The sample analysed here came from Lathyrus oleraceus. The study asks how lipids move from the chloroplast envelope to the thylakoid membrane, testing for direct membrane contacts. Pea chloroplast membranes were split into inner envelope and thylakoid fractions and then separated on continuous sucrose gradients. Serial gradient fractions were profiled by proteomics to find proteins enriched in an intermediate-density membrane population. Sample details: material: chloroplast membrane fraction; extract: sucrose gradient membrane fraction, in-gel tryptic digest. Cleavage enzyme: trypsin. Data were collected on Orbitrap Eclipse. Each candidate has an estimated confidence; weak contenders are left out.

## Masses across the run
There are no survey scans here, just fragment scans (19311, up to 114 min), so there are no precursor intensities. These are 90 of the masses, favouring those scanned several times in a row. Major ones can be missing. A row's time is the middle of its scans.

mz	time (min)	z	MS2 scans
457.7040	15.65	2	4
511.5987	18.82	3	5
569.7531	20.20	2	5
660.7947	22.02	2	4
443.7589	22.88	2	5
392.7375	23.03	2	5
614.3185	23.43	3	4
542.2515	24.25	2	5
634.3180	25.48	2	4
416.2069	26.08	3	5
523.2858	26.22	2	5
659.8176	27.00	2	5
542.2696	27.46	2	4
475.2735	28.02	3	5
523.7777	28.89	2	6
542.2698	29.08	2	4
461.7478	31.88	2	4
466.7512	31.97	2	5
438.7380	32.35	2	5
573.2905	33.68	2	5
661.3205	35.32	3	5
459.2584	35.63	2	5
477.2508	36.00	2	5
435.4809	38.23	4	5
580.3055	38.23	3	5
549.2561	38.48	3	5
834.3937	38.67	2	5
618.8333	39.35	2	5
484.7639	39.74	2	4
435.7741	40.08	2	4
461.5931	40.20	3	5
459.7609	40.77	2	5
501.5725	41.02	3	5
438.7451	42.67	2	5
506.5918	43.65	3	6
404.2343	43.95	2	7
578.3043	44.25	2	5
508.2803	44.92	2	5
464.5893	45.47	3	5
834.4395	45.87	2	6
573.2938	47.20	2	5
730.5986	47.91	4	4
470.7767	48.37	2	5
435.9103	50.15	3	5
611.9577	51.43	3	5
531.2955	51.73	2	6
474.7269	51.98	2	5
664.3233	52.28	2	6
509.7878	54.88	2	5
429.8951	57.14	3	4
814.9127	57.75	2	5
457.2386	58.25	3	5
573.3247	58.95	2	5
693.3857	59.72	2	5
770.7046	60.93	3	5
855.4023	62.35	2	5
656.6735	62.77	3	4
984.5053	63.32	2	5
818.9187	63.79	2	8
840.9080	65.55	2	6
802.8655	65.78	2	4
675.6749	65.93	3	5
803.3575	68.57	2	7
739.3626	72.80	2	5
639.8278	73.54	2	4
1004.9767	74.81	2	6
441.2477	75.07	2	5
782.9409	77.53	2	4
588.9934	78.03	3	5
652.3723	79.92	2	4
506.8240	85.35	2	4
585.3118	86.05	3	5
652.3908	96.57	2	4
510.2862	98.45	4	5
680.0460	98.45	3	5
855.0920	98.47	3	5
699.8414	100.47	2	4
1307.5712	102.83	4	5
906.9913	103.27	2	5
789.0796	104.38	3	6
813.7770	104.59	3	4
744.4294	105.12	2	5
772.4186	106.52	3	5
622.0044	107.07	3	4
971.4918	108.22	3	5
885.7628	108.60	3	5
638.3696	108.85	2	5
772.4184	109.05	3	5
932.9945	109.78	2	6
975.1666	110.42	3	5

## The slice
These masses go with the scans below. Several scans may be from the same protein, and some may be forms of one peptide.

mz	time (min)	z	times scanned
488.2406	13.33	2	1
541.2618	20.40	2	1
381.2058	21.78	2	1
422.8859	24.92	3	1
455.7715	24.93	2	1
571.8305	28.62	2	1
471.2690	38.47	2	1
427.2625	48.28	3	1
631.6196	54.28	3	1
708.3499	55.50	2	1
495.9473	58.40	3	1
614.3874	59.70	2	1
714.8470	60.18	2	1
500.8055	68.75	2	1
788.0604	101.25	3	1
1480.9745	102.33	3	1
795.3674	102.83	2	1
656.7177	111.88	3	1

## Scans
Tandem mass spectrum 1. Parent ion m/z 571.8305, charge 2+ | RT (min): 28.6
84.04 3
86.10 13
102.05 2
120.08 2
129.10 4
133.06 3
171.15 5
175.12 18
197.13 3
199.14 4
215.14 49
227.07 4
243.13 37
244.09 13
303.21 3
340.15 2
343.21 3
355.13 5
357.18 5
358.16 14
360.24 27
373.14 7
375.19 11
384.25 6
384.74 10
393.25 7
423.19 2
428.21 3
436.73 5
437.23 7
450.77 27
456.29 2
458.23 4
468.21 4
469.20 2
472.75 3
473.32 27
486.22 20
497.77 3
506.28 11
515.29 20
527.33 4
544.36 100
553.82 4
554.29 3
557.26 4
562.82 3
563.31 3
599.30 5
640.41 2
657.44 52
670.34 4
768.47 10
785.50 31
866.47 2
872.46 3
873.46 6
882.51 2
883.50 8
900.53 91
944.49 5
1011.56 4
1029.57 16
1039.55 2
Annotation: 175.12 y1 | 303.21 y2 | 360.24 y3 | 473.32 y4 | 544.36 y5 | 657.44 y6 | 785.50 y7 | 393.25 y7²⁺ | 900.53 y8 | 450.77 y8²⁺ | 1029.57 y9 | 515.29 y9²⁺ | 243.13 b2 | 358.16 b3 | 486.22 b4 | 599.30 b5 | 670.34 b6 | 343.21 y3-NH3 | 456.29 y4-NH3 | 527.33 y5-NH3 | 640.41 y6-NH3 | 768.47 y7-NH3 | 384.74 y7-NH3²⁺ | 882.51 y8-H2O | 883.50 y8-NH3 | 1011.56 y9-H2O | 506.28 y9-H2O²⁺ | 340.15 b3-H2O | 468.21 b4-H2O | 469.20 b4-NH3 | 215.14 a2 | 458.23 a4 | 562.82 precursor-H2O²⁺ | 563.31 precursor-NH3²⁺ | 244.09 internal DQ | 355.13 internal EDQ-H2O | 357.18 internal DQI | 373.14 internal EDQ | 428.21 internal DQIA | 84.04 immonium E-H2O | 86.10 immonium L/I | 102.05 immonium E
Peptide call: LEDQIALGKR (99%)
Source protein: Chloroplast protein import component Toc159 (Q9LKR1)

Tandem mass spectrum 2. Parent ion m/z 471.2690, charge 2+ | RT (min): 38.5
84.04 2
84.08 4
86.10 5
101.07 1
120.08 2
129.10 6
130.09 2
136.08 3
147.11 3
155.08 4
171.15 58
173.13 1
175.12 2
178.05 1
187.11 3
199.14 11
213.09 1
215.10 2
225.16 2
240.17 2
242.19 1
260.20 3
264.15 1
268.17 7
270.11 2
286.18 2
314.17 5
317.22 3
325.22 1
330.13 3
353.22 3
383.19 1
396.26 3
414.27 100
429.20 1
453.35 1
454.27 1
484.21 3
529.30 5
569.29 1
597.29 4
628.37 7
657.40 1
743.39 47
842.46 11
Annotation: 147.11 y1 | 260.20 y2 | 317.22 y3 | 414.27 y4 | 529.30 y5 | 628.37 y6 | 743.39 y7 | 842.46 y8 | 199.14 b2 | 314.17 b3 | 129.10 y1-H2O | 130.09 y1-NH3 | 242.19 y2-H2O | 396.26 y4-H2O | 171.15 a2 | 286.18 a3 | 155.08 internal PG | 187.11 internal VD-CO | 213.09 internal DP | 215.10 internal VD | 268.17 internal PGL | 270.11 internal DPG | 330.13 internal DVD | 383.19 internal DPGL | 429.20 internal VDVD | 84.08 immonium K-NH3 | 86.10 immonium L/I
Peptide call: VVDVDPGLK (99%)
Source protein: Translation elongation factor P/YeiP central domain-containing protein (KIW84_033927, A0A9D4Y1D4)

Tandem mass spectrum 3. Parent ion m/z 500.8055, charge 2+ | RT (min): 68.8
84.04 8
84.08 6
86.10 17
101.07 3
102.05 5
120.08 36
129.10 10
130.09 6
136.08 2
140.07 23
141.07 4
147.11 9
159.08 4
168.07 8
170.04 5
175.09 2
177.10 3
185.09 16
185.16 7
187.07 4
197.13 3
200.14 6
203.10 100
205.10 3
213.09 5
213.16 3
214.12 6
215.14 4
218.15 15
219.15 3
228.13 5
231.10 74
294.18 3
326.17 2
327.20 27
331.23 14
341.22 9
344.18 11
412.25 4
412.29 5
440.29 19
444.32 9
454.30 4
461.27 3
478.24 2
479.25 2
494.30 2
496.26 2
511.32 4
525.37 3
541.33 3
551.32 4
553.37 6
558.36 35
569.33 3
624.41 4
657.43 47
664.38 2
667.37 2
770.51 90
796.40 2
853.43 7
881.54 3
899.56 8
Annotation: 147.11 y1 | 218.15 y2 | 331.23 y3 | 444.32 y4 | 558.36 y5 | 657.43 y6 | 770.51 y7 | 899.56 y8 | 231.10 b2 | 344.18 b3 | 129.10 y1-H2O | 130.09 y1-NH3 | 200.14 y2-H2O | 541.33 y5-NH3 | 881.54 y8-H2O | 213.09 b2-H2O | 326.17 b3-H2O | 203.10 a2 | 185.16 internal LV-CO | 213.16 internal LV | 214.12 internal VN | 228.13 internal NL | 327.20 internal LVN | 341.22 internal NLL | 440.29 internal LVNL | 84.04 immonium E-H2O | 84.08 immonium K-NH3 | 86.10 immonium L/I | 102.05 immonium E
Peptide call: TELVNLLAK (99%)
Source protein: ATP-dependent Clp protease proteolytic subunit (KIW84_042322, A0A9D4XE19)

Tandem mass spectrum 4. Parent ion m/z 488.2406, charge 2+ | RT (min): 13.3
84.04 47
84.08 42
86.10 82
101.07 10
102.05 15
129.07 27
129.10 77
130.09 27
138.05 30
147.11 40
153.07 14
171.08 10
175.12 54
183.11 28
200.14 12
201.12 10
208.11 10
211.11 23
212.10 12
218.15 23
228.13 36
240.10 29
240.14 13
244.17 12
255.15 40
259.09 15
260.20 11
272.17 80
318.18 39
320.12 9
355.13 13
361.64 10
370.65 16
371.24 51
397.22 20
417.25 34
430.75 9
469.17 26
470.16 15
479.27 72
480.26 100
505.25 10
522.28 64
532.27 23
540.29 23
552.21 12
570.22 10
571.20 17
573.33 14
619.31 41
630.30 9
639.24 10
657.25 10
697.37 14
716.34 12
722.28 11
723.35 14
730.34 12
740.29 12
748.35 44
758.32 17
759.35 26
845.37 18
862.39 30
Annotation: 147.11 y1 | 318.18 y3 | 417.25 y4 | 532.27 y5 | 619.31 y6 | 748.35 y7 | 862.39 y8 | 228.13 b2 | 129.10 y1-H2O | 130.09 y1-NH3 | 730.34 y7-H2O | 845.37 y8-NH3 | 211.11 b2-NH3 | 200.14 a2 | 84.04 immonium E-H2O | 84.08 immonium K-NH3 | 86.10 immonium L/I | 102.05 immonium E
Peptide call: LNESDVGNK (99%)
Source protein: Translation elongation factor P/YeiP central domain-containing protein (KIW84_033927, A0A9D4Y1D4)

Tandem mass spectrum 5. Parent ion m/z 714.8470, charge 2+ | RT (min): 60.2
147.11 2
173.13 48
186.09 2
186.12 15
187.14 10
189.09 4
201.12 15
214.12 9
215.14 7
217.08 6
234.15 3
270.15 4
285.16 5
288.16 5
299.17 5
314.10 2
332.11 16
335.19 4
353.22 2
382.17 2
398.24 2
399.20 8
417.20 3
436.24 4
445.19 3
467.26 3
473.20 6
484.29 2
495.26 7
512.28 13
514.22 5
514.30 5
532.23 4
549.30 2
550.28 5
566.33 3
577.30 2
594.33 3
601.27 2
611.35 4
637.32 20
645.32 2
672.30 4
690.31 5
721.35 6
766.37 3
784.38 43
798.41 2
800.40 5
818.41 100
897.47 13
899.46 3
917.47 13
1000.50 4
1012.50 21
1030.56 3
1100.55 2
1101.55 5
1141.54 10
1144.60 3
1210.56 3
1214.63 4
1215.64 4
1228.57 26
Annotation: 147.11 y1 | 234.15 y2 | 335.19 y3 | 436.24 y4 | 550.28 y5 | 637.32 y6 | 784.38 y7 | 897.47 y8 | 1012.50 y9 | 1141.54 y10 | 1228.57 y11 | 201.12 b2 | 288.16 b3 | 417.20 b4 | 532.23 b5 | 766.37 y7-H2O | 1210.56 y11-H2O | 270.15 b3-H2O | 514.22 b5-H2O | 173.13 a2 | 189.09 internal TS | 217.08 internal SE | 314.10 internal SED-H2O | 332.11 internal SED | 445.19 internal LSED
Peptide call: SLSEDIFSNTTSK (99%)
Source protein: Uncharacterized protein (KIW84_015369, A0A9D5BQC6)
Looks chimeric with: NVANLVPPYDQAK (2+, m/z 714.88): 214.12 b2 | 285.16 b3 | 512.28 b5 | 611.35 b6 | 721.35 y6 | 818.41 y7 | 917.47 y8 | 1030.56 y9 | 1144.60 y10 | 1215.64 y11

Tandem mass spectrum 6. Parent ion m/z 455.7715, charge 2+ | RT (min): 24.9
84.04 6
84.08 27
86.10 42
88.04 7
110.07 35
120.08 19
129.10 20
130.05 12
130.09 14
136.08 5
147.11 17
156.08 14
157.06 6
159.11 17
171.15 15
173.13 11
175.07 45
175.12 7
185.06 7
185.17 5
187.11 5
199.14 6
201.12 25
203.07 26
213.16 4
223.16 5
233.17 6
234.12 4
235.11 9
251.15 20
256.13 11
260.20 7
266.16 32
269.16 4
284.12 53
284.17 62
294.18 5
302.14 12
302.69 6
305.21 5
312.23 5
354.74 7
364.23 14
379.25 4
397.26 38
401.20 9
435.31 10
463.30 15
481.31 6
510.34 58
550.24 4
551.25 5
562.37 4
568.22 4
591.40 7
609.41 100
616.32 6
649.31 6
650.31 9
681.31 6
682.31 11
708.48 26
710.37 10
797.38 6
Annotation: 147.11 y1 | 284.17 y2 | 397.26 y3 | 510.34 y4 | 609.41 y5 | 305.21 y5²⁺ | 708.48 y6 | 354.74 y6²⁺ | 203.07 b2 | 302.14 b3 | 401.20 b4 | 129.10 y1-H2O | 130.09 y1-NH3 | 266.16 y2-H2O | 379.25 y3-H2O | 185.06 b2-H2O | 284.12 b3-H2O | 88.04 a1 | 175.07 a2 | 159.11 internal SV-CO | 171.15 internal VV-CO | 185.17 internal VI-CO | 187.11 internal SV | 199.14 internal VV | 213.16 internal VI | 223.16 internal LH-CO | 251.15 internal LH | 312.23 internal VVI | 364.23 internal ILH | 463.30 internal VILH | 84.08 immonium K-NH3 | 86.10 immonium L/I | 110.07 immonium H
Peptide call: DSVVILHK (99%)
Source protein: Uncharacterized protein (KIW84_015369, A0A9D5BQC6)

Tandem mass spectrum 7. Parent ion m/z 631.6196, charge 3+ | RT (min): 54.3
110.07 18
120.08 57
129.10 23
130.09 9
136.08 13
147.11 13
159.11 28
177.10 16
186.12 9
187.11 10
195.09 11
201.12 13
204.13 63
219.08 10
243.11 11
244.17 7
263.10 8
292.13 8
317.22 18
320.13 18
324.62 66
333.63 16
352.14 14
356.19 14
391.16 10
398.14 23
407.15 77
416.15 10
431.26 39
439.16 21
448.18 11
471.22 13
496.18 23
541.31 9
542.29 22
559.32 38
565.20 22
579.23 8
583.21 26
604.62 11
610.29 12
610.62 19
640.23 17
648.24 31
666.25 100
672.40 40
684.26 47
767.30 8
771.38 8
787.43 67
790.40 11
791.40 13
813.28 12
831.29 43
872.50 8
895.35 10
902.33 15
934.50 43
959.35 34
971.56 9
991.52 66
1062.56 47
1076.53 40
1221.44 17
Annotation: 147.11 y1 | 204.13 y2 | 317.22 y3 | 159.11 y3²⁺ | 431.26 y4 | 559.32 y5 | 672.40 y6 | 787.43 y7 | 934.50 y8 | 991.52 y9 | 1062.56 y10 | 195.09 b2 | 439.16 b4 | 496.18 b5 | 583.21 b6 | 684.26 b7 | 831.29 b8 | 416.15 b8²⁺ | 902.33 b9 | 959.35 b10 | 1221.44 b12 | 129.10 y1-H2O | 130.09 y1-NH3 | 186.12 y2-H2O | 187.11 y2-NH3 | 542.29 y5-NH3 | 565.20 b6-H2O | 666.25 b7-H2O | 333.63 b7-H2O²⁺ | 767.30 b8-CH4SO | 813.28 b8-H2O | 407.15 b8-H2O²⁺ | 895.35 b10-CH4SO | 610.29 precursor-CH4SO³⁺ | 219.08 internal M[+15.9949]A | 243.11 internal QN | 263.10 internal FD | 320.13 internal TM[+15.9949]A | 356.19 internal IQN | 391.16 internal AGFD | 471.22 internal DIQN | 110.07 immonium H | 120.08 immonium F | 610.62 precursor-CH4SO³⁺ 13C
Peptide call: HGEN[+0.9840]GSTM[+15.9949]AGFDIQNIGK (95%)
Source protein: Chloroplast protein import component Toc159 (Q9LKR1)

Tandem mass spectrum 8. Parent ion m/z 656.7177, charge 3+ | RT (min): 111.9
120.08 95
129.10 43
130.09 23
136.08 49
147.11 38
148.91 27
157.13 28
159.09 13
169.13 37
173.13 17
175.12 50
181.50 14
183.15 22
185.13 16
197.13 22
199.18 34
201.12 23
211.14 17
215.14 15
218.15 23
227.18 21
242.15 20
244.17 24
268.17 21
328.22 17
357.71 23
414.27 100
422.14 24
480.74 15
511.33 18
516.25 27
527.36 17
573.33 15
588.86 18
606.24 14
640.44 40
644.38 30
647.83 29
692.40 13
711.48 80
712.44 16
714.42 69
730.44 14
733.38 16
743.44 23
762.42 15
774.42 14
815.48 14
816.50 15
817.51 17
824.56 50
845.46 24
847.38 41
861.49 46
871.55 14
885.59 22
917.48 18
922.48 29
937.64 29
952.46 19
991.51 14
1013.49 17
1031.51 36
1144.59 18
Annotation: 147.11 y1 | 218.15 y2 | 414.27 y4 | 527.36 y5 | 640.44 y6 | 711.48 y7 | 824.56 y8 | 937.64 y9 | 606.24 b6 | 847.38 b8 | 1031.51 b10 | 1144.59 b11 | 129.10 y1-H2O | 130.09 y1-NH3 | 201.12 y2-NH3 | 1013.49 b10-H2O | 268.17 internal PVA
Peptide call: TSSSDQLQIALIAILPVAK (99%)
Source protein: Chloroplast protein import component Toc159 (Q9LKR1)

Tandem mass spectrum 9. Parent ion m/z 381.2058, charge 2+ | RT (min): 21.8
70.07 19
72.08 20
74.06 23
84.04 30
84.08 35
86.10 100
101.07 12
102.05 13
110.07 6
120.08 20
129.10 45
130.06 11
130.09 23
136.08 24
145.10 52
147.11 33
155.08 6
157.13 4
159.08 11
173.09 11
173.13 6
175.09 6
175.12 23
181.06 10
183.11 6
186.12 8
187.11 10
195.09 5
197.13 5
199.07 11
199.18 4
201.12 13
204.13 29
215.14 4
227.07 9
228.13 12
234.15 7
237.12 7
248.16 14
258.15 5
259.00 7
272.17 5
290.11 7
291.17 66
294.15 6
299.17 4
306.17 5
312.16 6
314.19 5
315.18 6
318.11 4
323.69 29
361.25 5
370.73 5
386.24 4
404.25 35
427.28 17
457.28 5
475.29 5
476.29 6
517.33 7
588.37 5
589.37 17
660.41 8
Annotation: 147.11 y1 | 204.13 y2 | 291.17 y3 | 404.25 y4 | 517.33 y5 | 129.10 y1-H2O | 130.09 y1-NH3 | 186.12 y2-H2O | 187.11 y2-NH3 | 386.24 y4-H2O | 227.07 b2-H2O | 102.05 a1 | 258.15 internal LSG | 84.04 immonium E-H2O | 84.08 immonium K-NH3 | 86.10 immonium L/I
Peptide call: EDILSGK (95%)
Source protein: SRP54-type proteins GTP-binding domain-containing protein (KIW84_045153, A0A9D5ARC7)

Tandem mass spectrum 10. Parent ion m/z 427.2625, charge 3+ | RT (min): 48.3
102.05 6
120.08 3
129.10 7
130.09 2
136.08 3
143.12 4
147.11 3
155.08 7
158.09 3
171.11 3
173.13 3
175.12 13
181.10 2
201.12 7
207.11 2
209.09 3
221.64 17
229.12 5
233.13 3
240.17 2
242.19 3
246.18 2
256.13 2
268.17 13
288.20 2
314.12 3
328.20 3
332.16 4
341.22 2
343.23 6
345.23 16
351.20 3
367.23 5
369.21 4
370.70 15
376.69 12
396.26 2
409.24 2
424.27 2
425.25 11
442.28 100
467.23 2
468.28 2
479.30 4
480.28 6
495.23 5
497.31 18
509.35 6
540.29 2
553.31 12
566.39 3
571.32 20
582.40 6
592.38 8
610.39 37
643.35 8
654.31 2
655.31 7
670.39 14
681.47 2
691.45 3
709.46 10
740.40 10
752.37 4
Annotation: 175.12 y1 | 288.20 y2 | 345.23 y3 | 442.28 y4 | 221.64 y4²⁺ | 571.32 y5 | 670.39 y6 | 242.19 b2 | 343.23 b3 | 497.31 b5 | 610.39 b6 | 709.46 b7 | 468.28 b9²⁺ | 158.09 y1-NH3 | 328.20 y3-NH3 | 424.27 y4-H2O | 425.25 y4-NH3 | 553.31 y5-H2O | 479.30 b5-H2O | 480.28 b5-NH3 | 592.38 b6-H2O | 691.45 b7-H2O | 582.40 a6 | 681.47 a7 | 143.12 internal GI-CO | 155.08 internal PG | 171.11 internal GI | 201.12 internal VE-CO | 229.12 internal VE | 256.13 internal TPG | 268.17 internal PGI | 367.23 internal PGIV | 369.21 internal LTPG | 102.05 immonium E
Peptide call: KLTPGIVEPGLR (99%)
Source protein: Uncharacterized protein (KIW84_015369, A0A9D5BQC6)

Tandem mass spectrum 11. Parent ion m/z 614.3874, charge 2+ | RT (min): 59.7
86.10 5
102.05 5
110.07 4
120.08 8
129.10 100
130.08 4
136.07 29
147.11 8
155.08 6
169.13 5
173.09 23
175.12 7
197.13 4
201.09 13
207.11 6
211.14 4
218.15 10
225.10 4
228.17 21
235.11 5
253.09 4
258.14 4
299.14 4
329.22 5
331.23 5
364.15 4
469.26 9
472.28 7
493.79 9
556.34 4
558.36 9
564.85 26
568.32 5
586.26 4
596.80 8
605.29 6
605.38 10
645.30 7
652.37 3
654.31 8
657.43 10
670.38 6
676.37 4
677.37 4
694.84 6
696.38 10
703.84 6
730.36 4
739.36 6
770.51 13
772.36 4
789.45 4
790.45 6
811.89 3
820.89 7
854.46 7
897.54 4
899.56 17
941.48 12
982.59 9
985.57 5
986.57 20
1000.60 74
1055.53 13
Compared with scan 3, this peptide measures about 227.16 Da heavier. Recurring here: scan 3's y1, y2, y3, y5, y6, y7 and y8.
Annotation: 147.11 y1 | 218.15 y2 | 331.23 y3 | 558.36 y5 | 657.43 y6 | 770.51 y7 | 899.56 y8 | 1000.60 y9 | 564.85 y10²⁺ | 228.17 b2 | 329.22 b3 | 897.54 b8 | 129.10 y1-H2O | 130.08 y1-NH3 | 982.59 y9-H2O | 556.34 y10-NH3²⁺ | 211.14 b2-NH3 | 605.38 precursor-H2O²⁺ | 472.28 internal KTEL | 86.10 immonium L/I | 102.05 immonium E
Peptide call: VKTELVNLLAK (99%)
Source protein: ATP-dependent Clp protease proteolytic subunit (KIW84_042322, A0A9D4XE19)

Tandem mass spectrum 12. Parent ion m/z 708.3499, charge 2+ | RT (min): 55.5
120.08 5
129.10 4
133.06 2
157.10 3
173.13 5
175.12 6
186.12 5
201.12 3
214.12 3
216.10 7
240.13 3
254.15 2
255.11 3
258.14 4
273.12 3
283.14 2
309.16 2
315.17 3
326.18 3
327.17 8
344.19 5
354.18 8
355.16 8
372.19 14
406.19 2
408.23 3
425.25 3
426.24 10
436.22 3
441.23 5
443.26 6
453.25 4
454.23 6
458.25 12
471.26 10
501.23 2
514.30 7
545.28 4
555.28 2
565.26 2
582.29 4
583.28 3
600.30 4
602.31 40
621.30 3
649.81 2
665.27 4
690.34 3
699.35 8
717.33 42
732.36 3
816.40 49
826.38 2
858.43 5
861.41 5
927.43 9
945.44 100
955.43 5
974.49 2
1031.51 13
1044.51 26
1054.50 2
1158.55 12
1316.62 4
Annotation: 175.12 y1 | 458.25 y3 | 545.28 y4 | 602.31 y5 | 717.33 y6 | 816.40 y7 | 945.44 y8 | 1044.51 y9 | 1158.55 y10 | 1316.62 y12 | 157.10 b2 | 258.14 b3 | 372.19 b4 | 471.26 b5 | 600.30 b6 | 441.23 y3-NH3 | 927.43 y8-H2O | 621.30 y11-H2O²⁺ | 649.81 y12-H2O²⁺ | 240.13 b3-H2O | 354.18 b4-H2O | 355.16 b4-NH3 | 453.25 b5-H2O | 454.23 b5-NH3 | 582.29 b6-H2O | 583.28 b6-NH3 | 129.10 a2 | 344.19 a4 | 443.26 a5 | 699.35 precursor-H2O²⁺ | 186.12 internal NV-CO | 214.12 internal NV | 216.10 internal TN | 255.11 internal GTN-H2O | 273.12 internal GTN | 315.17 internal TNV
Peptide call: VGTNVEVDGSPWR (99%)
Source protein: Translation elongation factor P/YeiP central domain-containing protein (KIW84_033927, A0A9D4Y1D4)

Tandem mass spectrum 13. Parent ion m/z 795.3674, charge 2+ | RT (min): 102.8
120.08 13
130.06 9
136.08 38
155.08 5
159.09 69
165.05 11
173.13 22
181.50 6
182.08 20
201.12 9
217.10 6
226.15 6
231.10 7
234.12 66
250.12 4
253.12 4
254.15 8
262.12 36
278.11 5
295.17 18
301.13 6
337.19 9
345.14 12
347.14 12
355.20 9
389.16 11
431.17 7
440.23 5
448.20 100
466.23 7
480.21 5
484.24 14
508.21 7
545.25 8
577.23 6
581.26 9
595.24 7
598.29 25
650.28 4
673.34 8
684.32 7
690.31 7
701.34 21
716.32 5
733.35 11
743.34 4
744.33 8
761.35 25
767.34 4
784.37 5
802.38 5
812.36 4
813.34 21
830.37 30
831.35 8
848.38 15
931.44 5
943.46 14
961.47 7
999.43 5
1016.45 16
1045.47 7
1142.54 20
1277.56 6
Annotation: 182.08 y1 | 295.17 y2 | 1142.54 y10 | 262.12 b2 | 448.20 b3 | 545.25 b4 | 701.34 b6 | 802.38 b7 | 931.44 b8 | 1045.47 b9 | 431.17 b3-NH3 | 684.32 b6-NH3 | 784.37 b7-H2O | 1277.56 b11-H2O | 234.12 a2 | 673.34 a6 | 155.08 internal PG | 173.13 internal VT-CO | 201.12 internal VT | 231.10 internal TE | 250.12 internal NY-CO | 254.15 internal PGV | 278.11 internal NY | 345.14 internal TEN | 355.20 internal PGVT | 440.23 internal WPGV | 484.24 internal PGVTE | 508.21 internal TENY | 598.29 internal PGVTEN | 120.08 immonium F | 136.08 immonium Y | 159.09 immonium W
Peptide call: NFWPGVTENYSIY (99%)
Source protein: Chloroplast protein import component Toc159 (Q9LKR1)

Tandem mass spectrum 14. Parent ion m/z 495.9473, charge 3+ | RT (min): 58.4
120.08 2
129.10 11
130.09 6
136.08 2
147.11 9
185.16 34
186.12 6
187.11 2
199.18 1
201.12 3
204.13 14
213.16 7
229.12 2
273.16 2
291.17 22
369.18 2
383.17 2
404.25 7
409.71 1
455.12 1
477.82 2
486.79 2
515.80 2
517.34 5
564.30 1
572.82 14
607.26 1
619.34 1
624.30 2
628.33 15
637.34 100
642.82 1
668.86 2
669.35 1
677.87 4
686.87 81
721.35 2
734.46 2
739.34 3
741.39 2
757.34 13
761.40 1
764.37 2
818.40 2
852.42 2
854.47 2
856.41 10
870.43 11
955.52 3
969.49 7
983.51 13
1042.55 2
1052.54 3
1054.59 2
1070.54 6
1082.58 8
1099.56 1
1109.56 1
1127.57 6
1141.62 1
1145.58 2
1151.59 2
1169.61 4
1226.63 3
Against scan 9, this peptide measures about 724.42 Da heavier. Recurring here: scan 9's y1, y2, y3, y4 and y5.
Annotation: 147.11 y1 | 204.13 y2 | 291.17 y3 | 404.25 y4 | 517.34 y5 | 761.40 y7 | 515.80 y9²⁺ | 572.82 y10²⁺ | 637.34 y11²⁺ | 686.87 y12²⁺ | 213.16 b2 | 854.47 b7 | 969.49 b8 | 1082.58 b9 | 129.10 y1-H2O | 130.09 y1-NH3 | 186.12 y2-H2O | 187.11 y2-NH3 | 273.16 y3-H2O | 564.30 y10-NH3²⁺ | 628.33 y11-H2O²⁺ | 677.87 y12-H2O²⁺ | 185.16 a2 | 1054.59 a9 | 201.12 internal LS | 229.12 internal VE
Peptide call: IVENLREDILSGK (99%)
Source protein: SRP54-type proteins GTP-binding domain-containing protein (KIW84_045153, A0A9D5ARC7)

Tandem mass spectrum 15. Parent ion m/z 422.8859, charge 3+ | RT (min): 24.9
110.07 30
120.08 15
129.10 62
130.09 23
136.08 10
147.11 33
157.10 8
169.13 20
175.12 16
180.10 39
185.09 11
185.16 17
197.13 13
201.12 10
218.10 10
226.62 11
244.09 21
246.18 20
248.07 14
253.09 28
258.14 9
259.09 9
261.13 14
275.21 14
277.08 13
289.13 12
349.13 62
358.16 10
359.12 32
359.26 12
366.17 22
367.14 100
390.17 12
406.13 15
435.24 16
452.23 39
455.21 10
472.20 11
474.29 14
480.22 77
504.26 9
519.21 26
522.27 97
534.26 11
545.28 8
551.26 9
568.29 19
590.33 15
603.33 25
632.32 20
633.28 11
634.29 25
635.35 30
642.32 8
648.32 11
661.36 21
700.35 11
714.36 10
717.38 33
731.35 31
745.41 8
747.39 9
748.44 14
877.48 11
Annotation: 147.11 y1 | 275.21 y2 | 435.24 y3 | 522.27 y4 | 635.35 y5 | 748.44 y6 | 877.48 y7 | 261.13 b2 | 390.17 b3 | 519.21 b4 | 129.10 y1-H2O | 130.09 y1-NH3 | 504.26 y4-H2O | 197.13 b2-CH4SO | 455.21 b4-CH4SO | 568.29 b5-CH4SO | 406.13 internal M[+15.9949]EE
Peptide call: LM[+15.9949]EELISC[+57.0215]KK (99%)
Source protein: SRP54-type proteins GTP-binding domain-containing protein (KIW84_045153, A0A9D5ARC7)
Looks chimeric with: HDNIANEDIVK (3+, m/z 423.21): 246.18 y2 | 253.09 b2 | 359.26 y3 | 367.14 b3 | 474.29 y4 | 480.22 b4 | 551.26 b5 | 717.38 y6

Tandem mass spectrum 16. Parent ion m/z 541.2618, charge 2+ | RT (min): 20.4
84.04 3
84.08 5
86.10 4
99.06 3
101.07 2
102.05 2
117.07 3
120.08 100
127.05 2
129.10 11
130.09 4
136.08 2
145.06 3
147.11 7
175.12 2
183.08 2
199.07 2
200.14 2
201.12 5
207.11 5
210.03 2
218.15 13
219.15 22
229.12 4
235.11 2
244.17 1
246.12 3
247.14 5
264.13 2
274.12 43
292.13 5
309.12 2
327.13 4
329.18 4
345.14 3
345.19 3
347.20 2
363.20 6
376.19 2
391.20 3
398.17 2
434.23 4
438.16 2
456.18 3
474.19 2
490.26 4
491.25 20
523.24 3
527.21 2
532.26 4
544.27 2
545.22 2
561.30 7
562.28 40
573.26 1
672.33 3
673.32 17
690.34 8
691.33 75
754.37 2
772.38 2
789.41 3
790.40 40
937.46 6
Annotation: 175.12 y1 | 391.20 y3 | 490.26 y4 | 247.14 b2 | 376.19 b3 | 691.33 b6 | 673.32 b6-H2O | 219.15 a2 | 532.26 precursor-H2O²⁺ | 84.04 immonium E-H2O | 102.05 immonium E | 120.08 immonium F
Peptide call: VFEESVSER (80%) / other (20%)
Source protein: 3-beta hydroxysteroid dehydrogenase/isomerase domain-containing protein (KIW84_055975, A0A9D4WWZ4), if the peptide is right

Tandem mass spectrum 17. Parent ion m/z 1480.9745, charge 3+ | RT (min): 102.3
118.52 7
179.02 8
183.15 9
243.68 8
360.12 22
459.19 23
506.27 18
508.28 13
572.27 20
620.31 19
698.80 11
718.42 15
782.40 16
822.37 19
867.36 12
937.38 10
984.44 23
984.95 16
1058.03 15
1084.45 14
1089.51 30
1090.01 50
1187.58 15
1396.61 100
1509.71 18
Annotation: 506.27 y4 | 620.31 y5 | 822.37 y7 | 937.38 y8 | 1084.45 y9 | 1396.61 y12 | 698.80 y12²⁺ | 1509.71 y13 | 984.44 y17²⁺ | 1089.51 y19²⁺ | 1187.58 y21²⁺ | 360.12 internal PDM[+15.9949] | 459.19 internal PDM[+15.9949]V | 572.27 internal PDM[+15.9949]VL | 1090.01 y19²⁺ 13C
Peptide call: NGENDYM[+15.9949]EEDEENGSPAAVPVPLPDM[+15.9949]VLPQSFDSDNPAYR (90%)
Source protein: Chloroplast protein import component Toc159 (Q9LKR1)

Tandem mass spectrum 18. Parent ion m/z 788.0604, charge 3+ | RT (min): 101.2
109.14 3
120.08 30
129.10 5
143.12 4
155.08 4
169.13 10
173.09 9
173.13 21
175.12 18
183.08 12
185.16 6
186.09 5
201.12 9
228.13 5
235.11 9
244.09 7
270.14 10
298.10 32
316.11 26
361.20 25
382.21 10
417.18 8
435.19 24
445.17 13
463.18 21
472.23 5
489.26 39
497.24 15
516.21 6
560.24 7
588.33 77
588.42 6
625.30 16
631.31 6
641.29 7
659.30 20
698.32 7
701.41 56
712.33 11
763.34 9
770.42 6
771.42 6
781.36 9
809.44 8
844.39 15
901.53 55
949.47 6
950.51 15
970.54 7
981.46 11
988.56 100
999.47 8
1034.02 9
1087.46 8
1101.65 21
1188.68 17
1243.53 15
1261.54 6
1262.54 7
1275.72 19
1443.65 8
Annotation: 175.12 y1 | 361.20 y2 | 489.26 y3 | 588.33 y4 | 701.41 y5 | 901.53 y7 | 988.56 y8 | 1101.65 y9 | 1188.68 y10 | 1275.72 y11 | 950.51 y17²⁺ | 316.11 b3 | 463.18 b4 | 560.24 b5 | 659.30 b6 | 844.39 b8 | 1087.46 b10 | 1261.54 b12 | 472.23 y3-NH3 | 770.42 y6-H2O | 771.42 y6-NH3 | 970.54 y8-H2O | 183.08 b2-H2O | 298.10 b3-H2O | 445.17 b4-H2O | 641.29 b6-H2O | 698.32 b7-H2O | 1243.53 b12-H2O | 1443.65 b14-H2O | 173.09 a2 | 435.19 a4 | 631.31 a6 | 173.13 internal SL-CO | 186.09 internal GQ | 201.12 internal SL | 228.13 internal VQ | 244.09 internal QD | 382.21 internal PVGQ | 497.24 internal PVGQD | 625.30 internal PVGQDQ | 120.08 immonium F | 1262.54 b12 13C
Peptide call: EADFPVGQDQSSLSLSLVQWR (99%)
Source protein: Chloroplast protein import component Toc159 (Q9LKR1)

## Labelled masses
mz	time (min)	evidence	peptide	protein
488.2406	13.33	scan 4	LNESDVGNK	Translation elongation factor P/YeiP central domain-containing protein (A0A9D4Y1D4)
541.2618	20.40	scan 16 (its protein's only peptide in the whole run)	VFEESVSER (uncertain)	3-beta hydroxysteroid dehydrogenase/isomerase domain-containing protein (A0A9D4WWZ4), if the peptide is right (rests on one peptide)
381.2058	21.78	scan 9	EDILSGK	SRP54-type proteins GTP-binding domain-containing protein (A0A9D5ARC7)
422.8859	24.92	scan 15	LM[+15.9949]EELISC[+57.0215]KK	SRP54-type proteins GTP-binding domain-containing protein (A0A9D5ARC7)
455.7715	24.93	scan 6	DSVVILHK	Uncharacterized protein (A0A9D5BQC6)
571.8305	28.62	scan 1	LEDQIALGKR	Chloroplast protein import component Toc159 (Q9LKR1)
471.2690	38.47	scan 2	VVDVDPGLK	Translation elongation factor P/YeiP central domain-containing protein (A0A9D4Y1D4)
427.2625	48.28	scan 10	KLTPGIVEPGLR	Uncharacterized protein (A0A9D5BQC6)
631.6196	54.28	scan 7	HGEN[+0.9840]GSTM[+15.9949]AGFDIQNIGK	Chloroplast protein import component Toc159 (Q9LKR1)
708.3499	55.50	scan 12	VGTNVEVDGSPWR	Translation elongation factor P/YeiP central domain-containing protein (A0A9D4Y1D4)
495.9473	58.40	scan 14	IVENLREDILSGK	SRP54-type proteins GTP-binding domain-containing protein (A0A9D5ARC7)
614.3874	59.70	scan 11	VKTELVNLLAK	ATP-dependent Clp protease proteolytic subunit (A0A9D4XE19)
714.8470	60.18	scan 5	SLSEDIFSNTTSK	Uncharacterized protein (A0A9D5BQC6)
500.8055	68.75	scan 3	TELVNLLAK	ATP-dependent Clp protease proteolytic subunit (A0A9D4XE19)
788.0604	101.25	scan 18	EADFPVGQDQSSLSLSLVQWR	Chloroplast protein import component Toc159 (Q9LKR1)
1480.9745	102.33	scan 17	NGENDYM[+15.9949]EEDEENGSPAAVPVPLPDM[+15.9949]VLPQSFDSDNPAYR	Chloroplast protein import component Toc159 (Q9LKR1)
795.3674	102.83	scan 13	NFWPGVTENYSIY	Chloroplast protein import component Toc159 (Q9LKR1)
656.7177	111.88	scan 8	TSSSDQLQIALIAILPVAK	Chloroplast protein import component Toc159 (Q9LKR1)

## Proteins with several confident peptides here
- Scans 1, 7, 8, 13, 17 and 18: 6 peptides of Chloroplast protein import component Toc159 (Q9LKR1). These scans cover residues 1174-1213, 1282-1299, 1338-1347, 1375-1395, 1434-1452 and 1457-1469 of its 1469 residues.
- Scans 2, 4 and 12: 3 peptides of Translation elongation factor P/YeiP central domain-containing protein (KIW84_033927, A0A9D4Y1D4). These scans cover residues 58-70, 142-150 and 182-190 of its 214 residues.
- Scans 3 and 11: 2 peptides of ATP-dependent Clp protease proteolytic subunit (KIW84_042322, A0A9D4XE19). These scans cover residues 238-248 of its 303 residues.
- Scans 5, 6 and 10: 3 peptides of Uncharacterized protein (KIW84_015369, A0A9D5BQC6). These scans cover residues 155-167, 266-273 and 574-585 of its 614 residues.
- Scans 9, 14 and 15: 3 peptides of SRP54-type proteins GTP-binding domain-containing protein (KIW84_045153, A0A9D5ARC7). These scans cover residues 118-130 and 266-275 of its 367 residues.